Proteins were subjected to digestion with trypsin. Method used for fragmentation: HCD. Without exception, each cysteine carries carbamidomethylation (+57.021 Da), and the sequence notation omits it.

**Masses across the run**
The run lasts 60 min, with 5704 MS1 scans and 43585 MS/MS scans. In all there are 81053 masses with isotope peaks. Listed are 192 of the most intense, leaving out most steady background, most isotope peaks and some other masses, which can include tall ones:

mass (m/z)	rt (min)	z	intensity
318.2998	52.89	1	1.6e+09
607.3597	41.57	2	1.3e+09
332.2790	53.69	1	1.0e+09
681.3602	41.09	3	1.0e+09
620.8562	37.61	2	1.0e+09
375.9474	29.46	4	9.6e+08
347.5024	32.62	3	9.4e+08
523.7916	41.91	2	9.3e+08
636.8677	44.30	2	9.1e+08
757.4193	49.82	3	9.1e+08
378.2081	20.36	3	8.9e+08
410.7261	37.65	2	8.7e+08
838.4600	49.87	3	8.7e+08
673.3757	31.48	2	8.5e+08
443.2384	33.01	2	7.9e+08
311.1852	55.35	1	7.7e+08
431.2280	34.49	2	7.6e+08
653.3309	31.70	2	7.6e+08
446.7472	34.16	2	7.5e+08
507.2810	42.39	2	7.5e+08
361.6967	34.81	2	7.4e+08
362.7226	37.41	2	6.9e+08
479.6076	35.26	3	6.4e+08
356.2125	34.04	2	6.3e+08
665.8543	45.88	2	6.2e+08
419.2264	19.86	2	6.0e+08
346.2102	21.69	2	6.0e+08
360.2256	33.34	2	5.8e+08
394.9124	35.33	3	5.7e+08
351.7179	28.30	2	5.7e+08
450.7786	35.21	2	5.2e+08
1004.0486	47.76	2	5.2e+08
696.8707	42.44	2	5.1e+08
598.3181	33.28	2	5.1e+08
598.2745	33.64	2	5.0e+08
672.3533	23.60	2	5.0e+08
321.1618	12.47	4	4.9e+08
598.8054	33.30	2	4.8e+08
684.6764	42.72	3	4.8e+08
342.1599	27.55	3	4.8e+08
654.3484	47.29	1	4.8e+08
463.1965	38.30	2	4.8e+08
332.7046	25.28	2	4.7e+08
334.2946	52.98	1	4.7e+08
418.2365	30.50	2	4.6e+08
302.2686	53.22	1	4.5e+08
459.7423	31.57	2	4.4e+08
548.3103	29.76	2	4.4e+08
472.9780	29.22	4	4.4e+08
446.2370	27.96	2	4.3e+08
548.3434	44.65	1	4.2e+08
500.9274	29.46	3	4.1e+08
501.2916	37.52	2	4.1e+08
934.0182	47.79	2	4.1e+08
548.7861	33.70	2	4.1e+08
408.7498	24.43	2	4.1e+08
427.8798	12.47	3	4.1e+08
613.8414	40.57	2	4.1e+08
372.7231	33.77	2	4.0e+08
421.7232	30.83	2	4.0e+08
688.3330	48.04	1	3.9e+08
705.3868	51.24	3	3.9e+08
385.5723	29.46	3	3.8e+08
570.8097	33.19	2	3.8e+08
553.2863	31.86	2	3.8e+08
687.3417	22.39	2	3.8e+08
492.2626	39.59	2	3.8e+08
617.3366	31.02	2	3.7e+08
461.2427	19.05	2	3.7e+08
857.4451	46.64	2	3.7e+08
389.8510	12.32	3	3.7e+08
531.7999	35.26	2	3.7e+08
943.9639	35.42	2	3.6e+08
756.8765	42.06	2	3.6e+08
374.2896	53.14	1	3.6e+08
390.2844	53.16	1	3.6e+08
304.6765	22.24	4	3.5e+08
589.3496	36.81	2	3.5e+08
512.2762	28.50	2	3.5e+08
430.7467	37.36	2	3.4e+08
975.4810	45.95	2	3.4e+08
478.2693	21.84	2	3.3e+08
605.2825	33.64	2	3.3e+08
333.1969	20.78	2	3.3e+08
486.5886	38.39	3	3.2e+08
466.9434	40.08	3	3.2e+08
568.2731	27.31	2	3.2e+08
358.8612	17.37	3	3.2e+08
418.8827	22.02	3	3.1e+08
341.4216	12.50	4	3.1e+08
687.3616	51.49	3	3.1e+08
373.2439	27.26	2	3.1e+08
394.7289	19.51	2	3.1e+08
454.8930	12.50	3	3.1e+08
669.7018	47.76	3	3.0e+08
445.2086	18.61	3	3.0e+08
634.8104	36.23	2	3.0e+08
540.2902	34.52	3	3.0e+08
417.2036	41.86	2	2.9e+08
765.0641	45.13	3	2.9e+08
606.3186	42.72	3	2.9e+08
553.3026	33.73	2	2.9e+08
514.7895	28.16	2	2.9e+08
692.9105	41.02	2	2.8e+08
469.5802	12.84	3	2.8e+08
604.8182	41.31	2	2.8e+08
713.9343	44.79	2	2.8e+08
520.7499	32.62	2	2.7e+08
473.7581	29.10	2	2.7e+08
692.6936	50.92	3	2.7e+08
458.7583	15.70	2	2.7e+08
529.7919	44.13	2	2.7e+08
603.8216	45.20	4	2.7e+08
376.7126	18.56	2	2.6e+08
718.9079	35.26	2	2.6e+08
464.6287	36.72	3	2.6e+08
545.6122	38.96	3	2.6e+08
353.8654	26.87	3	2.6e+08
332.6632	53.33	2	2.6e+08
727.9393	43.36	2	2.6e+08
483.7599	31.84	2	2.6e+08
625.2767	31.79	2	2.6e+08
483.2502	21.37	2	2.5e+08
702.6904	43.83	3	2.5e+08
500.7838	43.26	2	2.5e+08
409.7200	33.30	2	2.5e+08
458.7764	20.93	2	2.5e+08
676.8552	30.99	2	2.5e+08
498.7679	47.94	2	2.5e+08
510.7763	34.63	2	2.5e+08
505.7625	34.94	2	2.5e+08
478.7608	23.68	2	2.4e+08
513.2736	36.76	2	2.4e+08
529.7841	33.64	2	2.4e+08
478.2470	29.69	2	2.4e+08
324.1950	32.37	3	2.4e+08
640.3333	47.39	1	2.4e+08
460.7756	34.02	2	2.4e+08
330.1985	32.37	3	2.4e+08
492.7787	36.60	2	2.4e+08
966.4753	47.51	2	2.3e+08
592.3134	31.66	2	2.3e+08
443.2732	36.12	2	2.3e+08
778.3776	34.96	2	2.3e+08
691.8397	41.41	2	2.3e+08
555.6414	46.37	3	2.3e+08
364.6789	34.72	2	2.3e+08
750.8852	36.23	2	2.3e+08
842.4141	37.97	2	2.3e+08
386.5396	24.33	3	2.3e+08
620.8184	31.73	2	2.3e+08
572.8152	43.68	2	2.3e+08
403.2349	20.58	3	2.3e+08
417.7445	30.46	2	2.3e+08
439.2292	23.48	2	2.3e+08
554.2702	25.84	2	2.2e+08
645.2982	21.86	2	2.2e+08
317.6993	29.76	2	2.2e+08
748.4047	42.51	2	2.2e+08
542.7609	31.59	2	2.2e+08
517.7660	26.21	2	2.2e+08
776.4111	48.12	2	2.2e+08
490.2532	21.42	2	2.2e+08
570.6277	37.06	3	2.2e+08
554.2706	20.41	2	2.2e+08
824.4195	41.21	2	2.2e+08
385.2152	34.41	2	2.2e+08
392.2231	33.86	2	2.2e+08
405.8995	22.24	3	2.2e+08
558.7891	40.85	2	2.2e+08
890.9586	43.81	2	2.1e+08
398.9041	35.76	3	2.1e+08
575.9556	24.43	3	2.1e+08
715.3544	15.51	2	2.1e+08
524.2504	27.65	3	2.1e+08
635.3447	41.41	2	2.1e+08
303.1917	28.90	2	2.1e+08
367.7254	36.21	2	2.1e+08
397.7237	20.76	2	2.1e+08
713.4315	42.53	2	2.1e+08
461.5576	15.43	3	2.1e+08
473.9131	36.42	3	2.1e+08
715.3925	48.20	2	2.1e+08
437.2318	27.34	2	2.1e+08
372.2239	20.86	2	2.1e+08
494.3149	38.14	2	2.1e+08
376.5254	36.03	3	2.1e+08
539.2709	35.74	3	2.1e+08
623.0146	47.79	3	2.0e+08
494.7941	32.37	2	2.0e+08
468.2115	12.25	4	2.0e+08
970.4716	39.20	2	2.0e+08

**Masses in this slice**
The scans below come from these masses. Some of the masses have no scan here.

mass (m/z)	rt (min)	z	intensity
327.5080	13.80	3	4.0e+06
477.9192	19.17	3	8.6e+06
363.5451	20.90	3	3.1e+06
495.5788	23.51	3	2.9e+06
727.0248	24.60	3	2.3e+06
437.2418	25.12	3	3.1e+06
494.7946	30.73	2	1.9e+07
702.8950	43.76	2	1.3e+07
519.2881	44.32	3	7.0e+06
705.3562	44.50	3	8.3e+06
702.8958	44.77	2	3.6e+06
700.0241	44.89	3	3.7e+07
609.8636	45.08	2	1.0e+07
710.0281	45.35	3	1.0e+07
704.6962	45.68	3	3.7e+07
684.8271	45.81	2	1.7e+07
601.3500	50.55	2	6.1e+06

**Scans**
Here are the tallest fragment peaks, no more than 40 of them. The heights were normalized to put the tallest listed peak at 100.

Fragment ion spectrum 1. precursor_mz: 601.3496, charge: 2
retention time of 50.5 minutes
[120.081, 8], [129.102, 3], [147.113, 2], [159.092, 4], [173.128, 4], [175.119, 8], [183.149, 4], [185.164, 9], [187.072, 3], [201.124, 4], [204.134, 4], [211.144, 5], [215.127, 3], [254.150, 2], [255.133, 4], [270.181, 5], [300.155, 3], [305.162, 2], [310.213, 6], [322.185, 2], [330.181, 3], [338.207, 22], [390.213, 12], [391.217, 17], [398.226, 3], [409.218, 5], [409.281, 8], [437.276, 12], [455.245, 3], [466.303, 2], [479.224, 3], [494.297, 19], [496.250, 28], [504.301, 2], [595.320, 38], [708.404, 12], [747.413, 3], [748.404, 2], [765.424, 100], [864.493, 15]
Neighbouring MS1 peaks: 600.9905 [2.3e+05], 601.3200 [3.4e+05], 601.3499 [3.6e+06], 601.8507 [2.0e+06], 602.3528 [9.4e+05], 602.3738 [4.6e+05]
Proposed peptide: (-17.03)-QLLVGLVSSFR (secure)
Fragment matches: 120.081 = imm. F; 175.119 = y1; 270.181 = int(LVG); 305.162 = y2-NH3; 310.213 = a3; 322.185 = y2; 338.207 = b3; 409.218 = y3; 409.281 = a4; 437.276 = b4; 466.303 = a5; 479.224 = y4-NH3; 494.297 = b5; 496.250 = y4; 595.320 = y5; 708.404 = y6; 747.413 = y7-H2O; 748.404 = y7-NH3; 765.424 = y7; 864.493 = y8

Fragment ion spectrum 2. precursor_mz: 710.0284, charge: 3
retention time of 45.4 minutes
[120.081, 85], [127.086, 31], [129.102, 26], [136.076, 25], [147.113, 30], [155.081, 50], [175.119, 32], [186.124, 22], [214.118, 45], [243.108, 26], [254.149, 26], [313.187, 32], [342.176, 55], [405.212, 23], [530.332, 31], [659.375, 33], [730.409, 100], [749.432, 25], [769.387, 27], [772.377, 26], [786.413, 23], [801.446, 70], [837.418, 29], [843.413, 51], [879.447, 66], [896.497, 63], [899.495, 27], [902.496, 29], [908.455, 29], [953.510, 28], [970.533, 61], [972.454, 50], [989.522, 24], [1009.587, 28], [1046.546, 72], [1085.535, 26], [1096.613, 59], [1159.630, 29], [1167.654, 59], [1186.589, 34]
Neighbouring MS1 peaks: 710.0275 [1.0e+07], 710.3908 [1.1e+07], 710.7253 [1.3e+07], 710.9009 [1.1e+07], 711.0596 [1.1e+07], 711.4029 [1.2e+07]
Proposed peptide: unassigned

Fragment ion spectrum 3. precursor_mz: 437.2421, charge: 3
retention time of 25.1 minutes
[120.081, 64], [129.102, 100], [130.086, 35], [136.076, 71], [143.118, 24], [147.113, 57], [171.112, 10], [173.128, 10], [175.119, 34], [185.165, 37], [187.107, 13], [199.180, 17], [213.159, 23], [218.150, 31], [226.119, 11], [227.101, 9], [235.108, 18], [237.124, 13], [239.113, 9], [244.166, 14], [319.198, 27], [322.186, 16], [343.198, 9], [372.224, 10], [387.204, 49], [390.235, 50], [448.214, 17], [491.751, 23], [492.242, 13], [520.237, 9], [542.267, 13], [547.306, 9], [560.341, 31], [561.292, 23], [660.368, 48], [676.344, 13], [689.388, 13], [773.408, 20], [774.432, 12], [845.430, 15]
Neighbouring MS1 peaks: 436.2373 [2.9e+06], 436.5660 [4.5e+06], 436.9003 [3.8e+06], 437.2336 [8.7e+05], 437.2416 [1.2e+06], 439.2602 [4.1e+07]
Proposed peptide: IITHDDQLNLK (probable)
Fragment matches: 129.102 = y1-H2O; 130.086 = y1-NH3; 147.113 = y1; 199.180 = a2; 244.166 = y4^2+; 491.751 = y8^2+; 845.430 = y7

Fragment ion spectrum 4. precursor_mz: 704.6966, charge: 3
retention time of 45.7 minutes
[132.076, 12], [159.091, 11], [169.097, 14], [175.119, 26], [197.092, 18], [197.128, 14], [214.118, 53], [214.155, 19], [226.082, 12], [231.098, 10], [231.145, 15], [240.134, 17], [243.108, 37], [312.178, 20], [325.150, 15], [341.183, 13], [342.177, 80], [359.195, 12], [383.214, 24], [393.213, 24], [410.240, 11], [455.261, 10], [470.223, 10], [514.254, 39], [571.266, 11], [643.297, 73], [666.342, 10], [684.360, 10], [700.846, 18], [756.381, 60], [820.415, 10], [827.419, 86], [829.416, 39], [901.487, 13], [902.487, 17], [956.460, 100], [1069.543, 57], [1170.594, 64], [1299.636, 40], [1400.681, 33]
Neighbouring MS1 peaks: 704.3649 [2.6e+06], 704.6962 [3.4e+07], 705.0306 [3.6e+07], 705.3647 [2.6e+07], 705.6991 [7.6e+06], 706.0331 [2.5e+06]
Proposed peptide: no confident match

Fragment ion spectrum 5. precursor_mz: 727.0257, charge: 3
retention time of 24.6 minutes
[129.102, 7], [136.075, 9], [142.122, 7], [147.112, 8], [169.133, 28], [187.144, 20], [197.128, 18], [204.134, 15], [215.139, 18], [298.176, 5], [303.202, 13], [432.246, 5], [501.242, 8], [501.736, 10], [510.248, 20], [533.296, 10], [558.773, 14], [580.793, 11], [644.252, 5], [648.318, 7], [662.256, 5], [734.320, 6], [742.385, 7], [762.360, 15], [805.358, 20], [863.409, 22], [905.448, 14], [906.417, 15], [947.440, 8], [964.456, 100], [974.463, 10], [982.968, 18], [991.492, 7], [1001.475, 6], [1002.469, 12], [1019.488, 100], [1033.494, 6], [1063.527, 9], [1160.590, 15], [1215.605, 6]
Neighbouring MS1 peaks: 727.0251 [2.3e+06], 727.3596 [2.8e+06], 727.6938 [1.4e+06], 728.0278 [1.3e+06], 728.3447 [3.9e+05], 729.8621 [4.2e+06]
Proposed peptide: LTAGGRGEYNPVTTNDTEVGK (secure)
Fragment matches: 129.102 = y1-H2O; 136.075 = imm. Y; 147.112 = y1; 187.144 = a2; 197.128 = b2-H2O; 204.134 = y2; 215.139 = b2; 298.176 = int(PVT); 303.202 = y3; 432.246 = y4; 501.242 = b10-H2O^2+; 501.736 = b10-NH3^2+; 510.248 = b10^2+; 533.296 = y5; 558.773 = b11^2+; 580.793 = y11^2+; 648.318 = y6; 742.385 = b8; 762.360 = y7; 863.409 = y8; 905.448 = b9; 947.440 = y18^2+; 964.456 = y9; 974.463 = y19-NH3^2+; 982.968 = y19^2+; 991.492 = a10; 1001.475 = b10-H2O; 1002.469 = b10-NH3; 1019.488 = b10; 1033.494 = y20^2+; 1063.527 = y10; 1160.590 = y11; 1215.605 = b12

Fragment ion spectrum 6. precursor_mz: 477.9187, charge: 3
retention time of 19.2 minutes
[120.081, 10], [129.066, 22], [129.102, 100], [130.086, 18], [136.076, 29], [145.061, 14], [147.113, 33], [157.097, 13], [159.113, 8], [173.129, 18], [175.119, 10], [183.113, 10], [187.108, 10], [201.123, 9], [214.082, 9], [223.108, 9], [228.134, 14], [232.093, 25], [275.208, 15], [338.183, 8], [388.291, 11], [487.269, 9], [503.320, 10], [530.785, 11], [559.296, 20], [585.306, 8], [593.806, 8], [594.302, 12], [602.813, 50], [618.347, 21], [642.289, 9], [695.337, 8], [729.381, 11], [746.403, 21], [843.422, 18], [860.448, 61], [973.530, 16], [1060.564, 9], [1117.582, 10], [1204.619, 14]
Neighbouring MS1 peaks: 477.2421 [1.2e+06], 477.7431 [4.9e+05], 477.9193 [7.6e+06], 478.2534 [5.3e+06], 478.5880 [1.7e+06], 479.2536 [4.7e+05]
Proposed peptide: AGVSGSLNQDDLKK (secure)
Fragment matches: 129.066 = b2; 129.102 = y1-H2O; 130.086 = y1-NH3; 145.061 = int(SG); 147.113 = y1; 157.097 = int(GV); 159.113 = int(VS-CO); 173.129 = int(SL-CO); 183.113 = int(SL-H2O); 187.108 = int(VS); 201.123 = int(SL); 214.082 = int(SGS-H2O); 228.134 = b3; 232.093 = int(SGS); 275.208 = y2; 388.291 = y3; 487.269 = y8^2+; 503.320 = y4; 530.785 = y9^2+; 559.296 = y10^2+; 593.806 = y11-H2O^2+; 594.302 = y11-NH3^2+; 602.813 = y11^2+; 618.347 = y5; 729.381 = y6-NH3; 746.403 = y6; 843.422 = y7-NH3; 860.448 = y7; 973.530 = y8; 1060.564 = y9; 1117.582 = y10; 1204.619 = y11

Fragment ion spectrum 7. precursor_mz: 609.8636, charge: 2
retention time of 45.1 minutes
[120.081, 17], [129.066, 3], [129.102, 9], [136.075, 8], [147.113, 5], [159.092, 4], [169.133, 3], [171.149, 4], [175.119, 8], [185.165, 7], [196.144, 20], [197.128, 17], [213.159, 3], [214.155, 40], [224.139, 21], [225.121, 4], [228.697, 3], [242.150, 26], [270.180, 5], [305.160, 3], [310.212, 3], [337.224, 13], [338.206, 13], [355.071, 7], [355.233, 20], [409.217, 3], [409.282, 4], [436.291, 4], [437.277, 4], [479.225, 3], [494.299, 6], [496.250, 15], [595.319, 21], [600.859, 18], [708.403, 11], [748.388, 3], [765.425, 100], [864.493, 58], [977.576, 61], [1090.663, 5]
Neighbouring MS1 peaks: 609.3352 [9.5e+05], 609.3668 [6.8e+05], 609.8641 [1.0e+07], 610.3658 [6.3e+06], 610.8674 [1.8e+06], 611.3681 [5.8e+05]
Relative to scan 1, this peptide measures about 17.03 Da heavier. Recurring here: scan 1's y1, y3, y4, y5, y6, y7 and y8. Moved by the same mass: scan 1's b3 to 355.233.
Proposed peptide: QLLVGLVSSFR (secure)
Fragment matches: 120.081 = imm. F; 175.119 = y1; 185.165 = int(LV-CO); 213.159 = int(LV); 214.155 = a2; 224.139 = b2-H2O; 225.121 = b2-NH3; 242.150 = b2; 270.180 = int(LVG); 305.160 = y2-NH3; 337.224 = b3-H2O; 338.206 = b3-NH3; 355.233 = b3; 409.217 = y3; 436.291 = b4-H2O; 437.277 = b4-NH3; 479.225 = y4-NH3; 494.299 = b5-NH3; 496.250 = y4; 595.319 = y5; 600.859 = parent-H2O^2+; 708.403 = y6; 765.425 = y7; 864.493 = y8; 977.576 = y9; 1090.663 = y10

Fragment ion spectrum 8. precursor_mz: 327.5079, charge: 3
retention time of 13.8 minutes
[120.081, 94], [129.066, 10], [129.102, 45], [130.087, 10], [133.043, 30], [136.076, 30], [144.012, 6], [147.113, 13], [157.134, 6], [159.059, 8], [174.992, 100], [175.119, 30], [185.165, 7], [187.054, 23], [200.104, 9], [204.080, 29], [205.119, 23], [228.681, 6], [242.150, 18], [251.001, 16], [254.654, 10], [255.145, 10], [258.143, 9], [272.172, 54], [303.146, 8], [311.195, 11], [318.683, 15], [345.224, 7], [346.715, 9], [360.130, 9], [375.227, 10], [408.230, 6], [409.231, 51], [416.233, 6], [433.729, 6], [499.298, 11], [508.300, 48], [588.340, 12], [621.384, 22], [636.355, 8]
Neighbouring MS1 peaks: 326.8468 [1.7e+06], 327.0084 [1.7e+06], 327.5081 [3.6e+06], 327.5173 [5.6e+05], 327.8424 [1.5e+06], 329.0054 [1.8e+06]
Proposed peptide: CAGALVHPR (secure)
Fragment matches: 129.066 = int(AG); 133.043 = a1; 175.119 = y1; 200.104 = int(AGA); 204.080 = a2; 205.119 = y3^2+; 242.150 = int(GAL); 254.654 = y4^2+; 255.145 = y2-NH3; 272.172 = y2; 311.195 = y5^2+; 346.715 = y6^2+; 360.130 = b4; 375.227 = y7^2+; 409.231 = y3; 508.300 = y4; 621.384 = y5

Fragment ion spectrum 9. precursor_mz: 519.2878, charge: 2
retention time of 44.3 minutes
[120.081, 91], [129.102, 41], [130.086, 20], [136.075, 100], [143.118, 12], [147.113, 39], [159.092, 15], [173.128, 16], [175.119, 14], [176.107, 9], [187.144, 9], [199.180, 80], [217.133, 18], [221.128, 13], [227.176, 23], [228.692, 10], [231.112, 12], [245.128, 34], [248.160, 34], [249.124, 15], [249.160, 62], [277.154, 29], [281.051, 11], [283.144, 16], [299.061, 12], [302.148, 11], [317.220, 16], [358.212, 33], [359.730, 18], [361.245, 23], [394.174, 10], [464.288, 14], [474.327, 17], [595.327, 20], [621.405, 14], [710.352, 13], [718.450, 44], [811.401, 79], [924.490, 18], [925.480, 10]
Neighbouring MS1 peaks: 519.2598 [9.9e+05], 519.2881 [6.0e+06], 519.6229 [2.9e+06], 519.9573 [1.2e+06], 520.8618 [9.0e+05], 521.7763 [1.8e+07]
Proposed peptide: LLTDMFGLK (secure)
Fragment matches: 120.081 = imm. F; 129.102 = y1-H2O; 130.086 = y1-NH3; 147.113 = y1; 199.180 = a2; 227.176 = b2; 317.220 = y3; 464.288 = y4; 595.327 = y5; 710.352 = y6; 811.401 = y7; 924.490 = y8

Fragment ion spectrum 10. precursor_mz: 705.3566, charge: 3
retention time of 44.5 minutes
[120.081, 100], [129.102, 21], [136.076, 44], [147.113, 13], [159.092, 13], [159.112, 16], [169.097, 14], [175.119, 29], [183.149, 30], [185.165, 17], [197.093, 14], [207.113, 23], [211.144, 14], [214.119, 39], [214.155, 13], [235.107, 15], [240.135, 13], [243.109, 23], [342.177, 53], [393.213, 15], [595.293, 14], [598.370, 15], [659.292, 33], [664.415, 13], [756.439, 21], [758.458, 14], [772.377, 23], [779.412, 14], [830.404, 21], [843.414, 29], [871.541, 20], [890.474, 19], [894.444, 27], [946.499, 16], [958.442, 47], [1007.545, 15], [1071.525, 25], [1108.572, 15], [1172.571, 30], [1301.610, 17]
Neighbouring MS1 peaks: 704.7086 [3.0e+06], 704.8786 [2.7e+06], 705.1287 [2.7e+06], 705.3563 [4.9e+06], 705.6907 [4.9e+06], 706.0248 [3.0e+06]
Proposed peptide: VNQIGSLTETLDAIEM(+15.99)AHR (secure)
Fragment matches: 175.119 = y1; 197.093 = b2-NH3; 214.119 = b2; 342.177 = b3; 595.293 = y5-CH4SO; 659.292 = y5; 772.377 = y6; 779.412 = y7-CH4SO; 830.404 = y15^2+; 843.414 = y7; 894.444 = y8-CH4SO; 958.442 = y8; 1071.525 = y9; 1108.572 = y10-CH4SO; 1172.571 = y10; 1301.610 = y11

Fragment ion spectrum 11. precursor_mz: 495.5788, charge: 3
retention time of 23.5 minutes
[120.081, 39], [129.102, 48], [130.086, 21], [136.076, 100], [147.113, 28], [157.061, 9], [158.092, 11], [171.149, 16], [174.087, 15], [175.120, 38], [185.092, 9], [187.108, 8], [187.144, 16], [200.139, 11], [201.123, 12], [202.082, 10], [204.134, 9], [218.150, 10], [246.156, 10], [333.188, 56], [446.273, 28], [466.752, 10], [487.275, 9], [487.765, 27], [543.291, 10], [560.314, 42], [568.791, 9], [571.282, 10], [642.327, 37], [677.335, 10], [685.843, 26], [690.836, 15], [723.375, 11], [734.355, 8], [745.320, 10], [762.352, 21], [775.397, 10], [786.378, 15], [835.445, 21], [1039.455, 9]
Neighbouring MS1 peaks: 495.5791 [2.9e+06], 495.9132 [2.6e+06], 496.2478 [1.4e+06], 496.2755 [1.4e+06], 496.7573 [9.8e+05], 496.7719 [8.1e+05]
Proposed peptide: NSFRQEYNISAR (secure)
Fragment matches: 120.081 = imm. F; 136.076 = imm. Y; 158.092 = y1-NH3; 174.087 = a2; 175.120 = y1; 201.123 = int(IS); 202.082 = b2; 246.156 = y2; 333.188 = y3; 446.273 = y4; 543.291 = y5-NH3; 560.314 = y5; 568.791 = y9^2+; 642.327 = y10^2+; 677.335 = y11-NH3^2+; 685.843 = y11^2+; 723.375 = y6; 734.355 = a6; 745.320 = b6-NH3; 762.352 = b6; 1039.455 = b8

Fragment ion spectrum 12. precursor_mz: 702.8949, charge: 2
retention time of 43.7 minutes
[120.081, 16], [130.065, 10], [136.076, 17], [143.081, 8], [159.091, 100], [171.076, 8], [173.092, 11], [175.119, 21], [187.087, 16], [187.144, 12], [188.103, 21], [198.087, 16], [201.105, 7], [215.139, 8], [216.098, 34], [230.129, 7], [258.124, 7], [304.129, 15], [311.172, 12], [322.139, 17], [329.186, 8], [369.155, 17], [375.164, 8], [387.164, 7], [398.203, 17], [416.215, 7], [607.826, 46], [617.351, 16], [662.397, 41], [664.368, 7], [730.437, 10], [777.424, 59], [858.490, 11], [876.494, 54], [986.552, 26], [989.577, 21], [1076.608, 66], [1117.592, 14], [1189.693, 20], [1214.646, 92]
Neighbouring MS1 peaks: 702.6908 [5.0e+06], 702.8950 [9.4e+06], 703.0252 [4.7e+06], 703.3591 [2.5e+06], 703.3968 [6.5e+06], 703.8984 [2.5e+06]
Proposed peptide: NTLSLVN(+0.98)NFIIR (secure)
Fragment matches: 120.081 = imm. F; 175.119 = y1; 187.144 = int(TL-CO); 188.103 = a2; 198.087 = b2-H2O; 215.139 = int(TL); 216.098 = b2; 311.172 = b3-H2O; 329.186 = b3; 398.203 = b4-H2O; 416.215 = b4; 662.397 = y5; 777.424 = y6; 876.494 = y7; 989.577 = y8; 1076.608 = y9; 1117.592 = b10; 1189.693 = y10

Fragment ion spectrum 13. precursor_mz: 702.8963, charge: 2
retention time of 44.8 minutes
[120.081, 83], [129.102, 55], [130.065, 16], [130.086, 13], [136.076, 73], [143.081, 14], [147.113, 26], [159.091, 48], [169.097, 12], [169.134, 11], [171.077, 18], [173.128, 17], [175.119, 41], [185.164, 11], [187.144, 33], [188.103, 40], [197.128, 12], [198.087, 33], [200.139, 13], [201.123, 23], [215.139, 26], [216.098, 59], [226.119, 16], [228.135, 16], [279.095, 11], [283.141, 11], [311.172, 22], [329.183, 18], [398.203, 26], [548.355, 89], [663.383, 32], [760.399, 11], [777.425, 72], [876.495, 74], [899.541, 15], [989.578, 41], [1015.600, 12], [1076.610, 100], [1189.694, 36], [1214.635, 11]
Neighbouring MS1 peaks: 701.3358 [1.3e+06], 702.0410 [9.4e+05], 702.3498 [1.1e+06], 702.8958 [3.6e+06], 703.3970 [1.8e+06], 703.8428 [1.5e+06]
The same precursor as scan 12. A modification may sit on another residue here, which would move the fragments between the two sites. Shared peaks include scan 12's b2, b3, y1, y6, y7, y8, y9 and y10.
Proposed peptide: NTLSLVNN(+0.98)FIIR (secure)
Fragment matches: 120.081 = imm. F; 173.128 = int(LS-CO); 175.119 = y1; 187.144 = int(TL-CO); 188.103 = a2; 197.128 = int(TL-H2O); 198.087 = b2-H2O; 201.123 = int(LS); 215.139 = int(TL); 216.098 = b2; 311.172 = b3-H2O; 329.183 = b3; 398.203 = b4-H2O; 548.355 = y4; 663.383 = y5; 760.399 = y6-NH3; 777.425 = y6; 876.495 = y7; 989.578 = y8; 1076.610 = y9; 1189.694 = y10

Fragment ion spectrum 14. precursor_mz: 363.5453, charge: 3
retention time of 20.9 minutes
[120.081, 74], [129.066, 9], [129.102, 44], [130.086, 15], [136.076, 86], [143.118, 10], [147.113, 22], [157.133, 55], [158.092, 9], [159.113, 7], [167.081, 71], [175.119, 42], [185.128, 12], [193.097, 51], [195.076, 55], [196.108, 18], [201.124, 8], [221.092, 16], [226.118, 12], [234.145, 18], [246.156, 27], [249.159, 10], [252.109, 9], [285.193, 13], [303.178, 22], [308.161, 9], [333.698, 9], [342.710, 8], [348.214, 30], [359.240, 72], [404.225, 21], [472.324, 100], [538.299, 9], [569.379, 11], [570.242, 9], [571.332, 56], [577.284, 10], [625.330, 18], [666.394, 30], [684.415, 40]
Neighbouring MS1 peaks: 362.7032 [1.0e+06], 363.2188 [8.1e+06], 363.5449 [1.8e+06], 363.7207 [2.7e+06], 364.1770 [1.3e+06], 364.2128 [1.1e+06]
Proposed peptide: ALGYLGNRPK (favoured)
Fragment matches: 129.102 = y1-H2O; 130.086 = y1-NH3; 136.076 = imm. Y; 147.113 = y1; 157.133 = a2; 185.128 = b2; 342.710 = y6^2+; 571.332 = y5; 684.415 = y6

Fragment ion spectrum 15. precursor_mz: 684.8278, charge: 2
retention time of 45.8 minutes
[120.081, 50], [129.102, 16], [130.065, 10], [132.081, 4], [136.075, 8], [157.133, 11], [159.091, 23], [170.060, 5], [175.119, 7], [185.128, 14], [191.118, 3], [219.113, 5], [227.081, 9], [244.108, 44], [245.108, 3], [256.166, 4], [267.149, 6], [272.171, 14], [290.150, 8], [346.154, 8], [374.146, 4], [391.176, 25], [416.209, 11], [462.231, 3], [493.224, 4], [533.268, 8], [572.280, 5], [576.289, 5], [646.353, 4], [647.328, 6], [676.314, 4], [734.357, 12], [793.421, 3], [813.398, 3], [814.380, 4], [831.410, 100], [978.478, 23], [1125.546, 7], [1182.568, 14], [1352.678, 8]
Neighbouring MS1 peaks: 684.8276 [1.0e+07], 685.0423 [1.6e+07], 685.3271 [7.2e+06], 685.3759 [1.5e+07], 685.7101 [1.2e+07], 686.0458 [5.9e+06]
Proposed peptide: WGFFPSASAGWR (secure)
Fragment matches: 120.081 = imm. F; 159.091 = imm. W; 175.119 = y1; 244.108 = b2; 391.176 = b3; 416.209 = y8^2+; 576.289 = y5; 647.328 = y6; 676.314 = parent-NH3^2+; 734.357 = y7; 813.398 = y8-H2O; 814.380 = y8-NH3; 831.410 = y8; 978.478 = y9; 1125.546 = y10; 1182.568 = y11
Likely also present: LAAFAVKPLSFDFLANNSK (3+, m/z 685.04): 185.128 = b2; 256.166 = b3; 462.231 = y4; 533.268 = y5; 646.353 = y6; 793.421 = y7; 1352.678 = y12

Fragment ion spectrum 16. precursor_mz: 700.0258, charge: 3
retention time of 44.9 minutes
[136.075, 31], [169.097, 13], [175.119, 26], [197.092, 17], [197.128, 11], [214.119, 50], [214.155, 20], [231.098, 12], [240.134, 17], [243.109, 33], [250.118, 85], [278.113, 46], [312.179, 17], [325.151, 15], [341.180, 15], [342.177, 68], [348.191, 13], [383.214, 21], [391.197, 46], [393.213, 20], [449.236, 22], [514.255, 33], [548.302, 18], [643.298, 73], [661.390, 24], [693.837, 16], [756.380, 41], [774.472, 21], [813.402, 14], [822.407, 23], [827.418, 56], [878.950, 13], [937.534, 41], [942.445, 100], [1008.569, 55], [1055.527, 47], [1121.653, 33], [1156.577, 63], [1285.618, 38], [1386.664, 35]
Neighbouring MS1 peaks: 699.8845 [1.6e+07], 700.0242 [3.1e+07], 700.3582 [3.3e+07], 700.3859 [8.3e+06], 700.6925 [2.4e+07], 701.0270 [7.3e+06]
Relative to scan 10, this peptide measures about 15.99 Da lighter. Shared peaks include scan 10's b2, b3 and y1. Shifted by that mass: scan 10's y5 to 643.298, y6 to 756.380, y7 to 827.418, y8 to 942.445, y9 to 1055.527.
Proposed peptide: VNQIGSLTETLDAIEMAHR (secure)
Fragment matches: 175.119 = y1; 197.092 = b2-NH3; 214.119 = b2; 231.098 = int(TE); 243.109 = int(NQ); 312.179 = y2; 325.151 = b3-NH3; 342.177 = b3; 383.214 = y3; 514.255 = y4; 643.298 = y5; 693.837 = y12^2+; 756.380 = y6; 813.402 = y15-H2O^2+; 822.407 = y15^2+; 827.418 = y7; 878.950 = y16^2+; 942.445 = y8; 1055.527 = y9; 1156.577 = y10; 1285.618 = y11; 1386.664 = y12

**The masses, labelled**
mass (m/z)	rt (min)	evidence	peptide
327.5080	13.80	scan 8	CAGALVHPR
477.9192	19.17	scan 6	AGVSGSLNQDDLKK
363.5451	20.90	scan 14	ALGYLGNRPK (uncertain)
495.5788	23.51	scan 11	NSFRQEYNISAR
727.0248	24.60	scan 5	LTAGGRGEYNPVTTNDTEVGK
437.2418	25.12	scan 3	IITHDDQLNLK
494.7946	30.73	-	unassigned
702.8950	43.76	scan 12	NTLSLVN(+0.98)NFIIR
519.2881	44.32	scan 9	LLTDMFGLK
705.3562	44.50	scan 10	VNQIGSLTETLDAIEM(+15.99)AHR
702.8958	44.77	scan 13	NTLSLVNN(+0.98)FIIR
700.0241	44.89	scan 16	VNQIGSLTETLDAIEMAHR
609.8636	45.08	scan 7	QLLVGLVSSFR
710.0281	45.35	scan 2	unassigned
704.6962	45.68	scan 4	unassigned
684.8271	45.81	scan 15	WGFFPSASAGWR
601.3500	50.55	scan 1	(-17.03)-QLLVGLVSSFR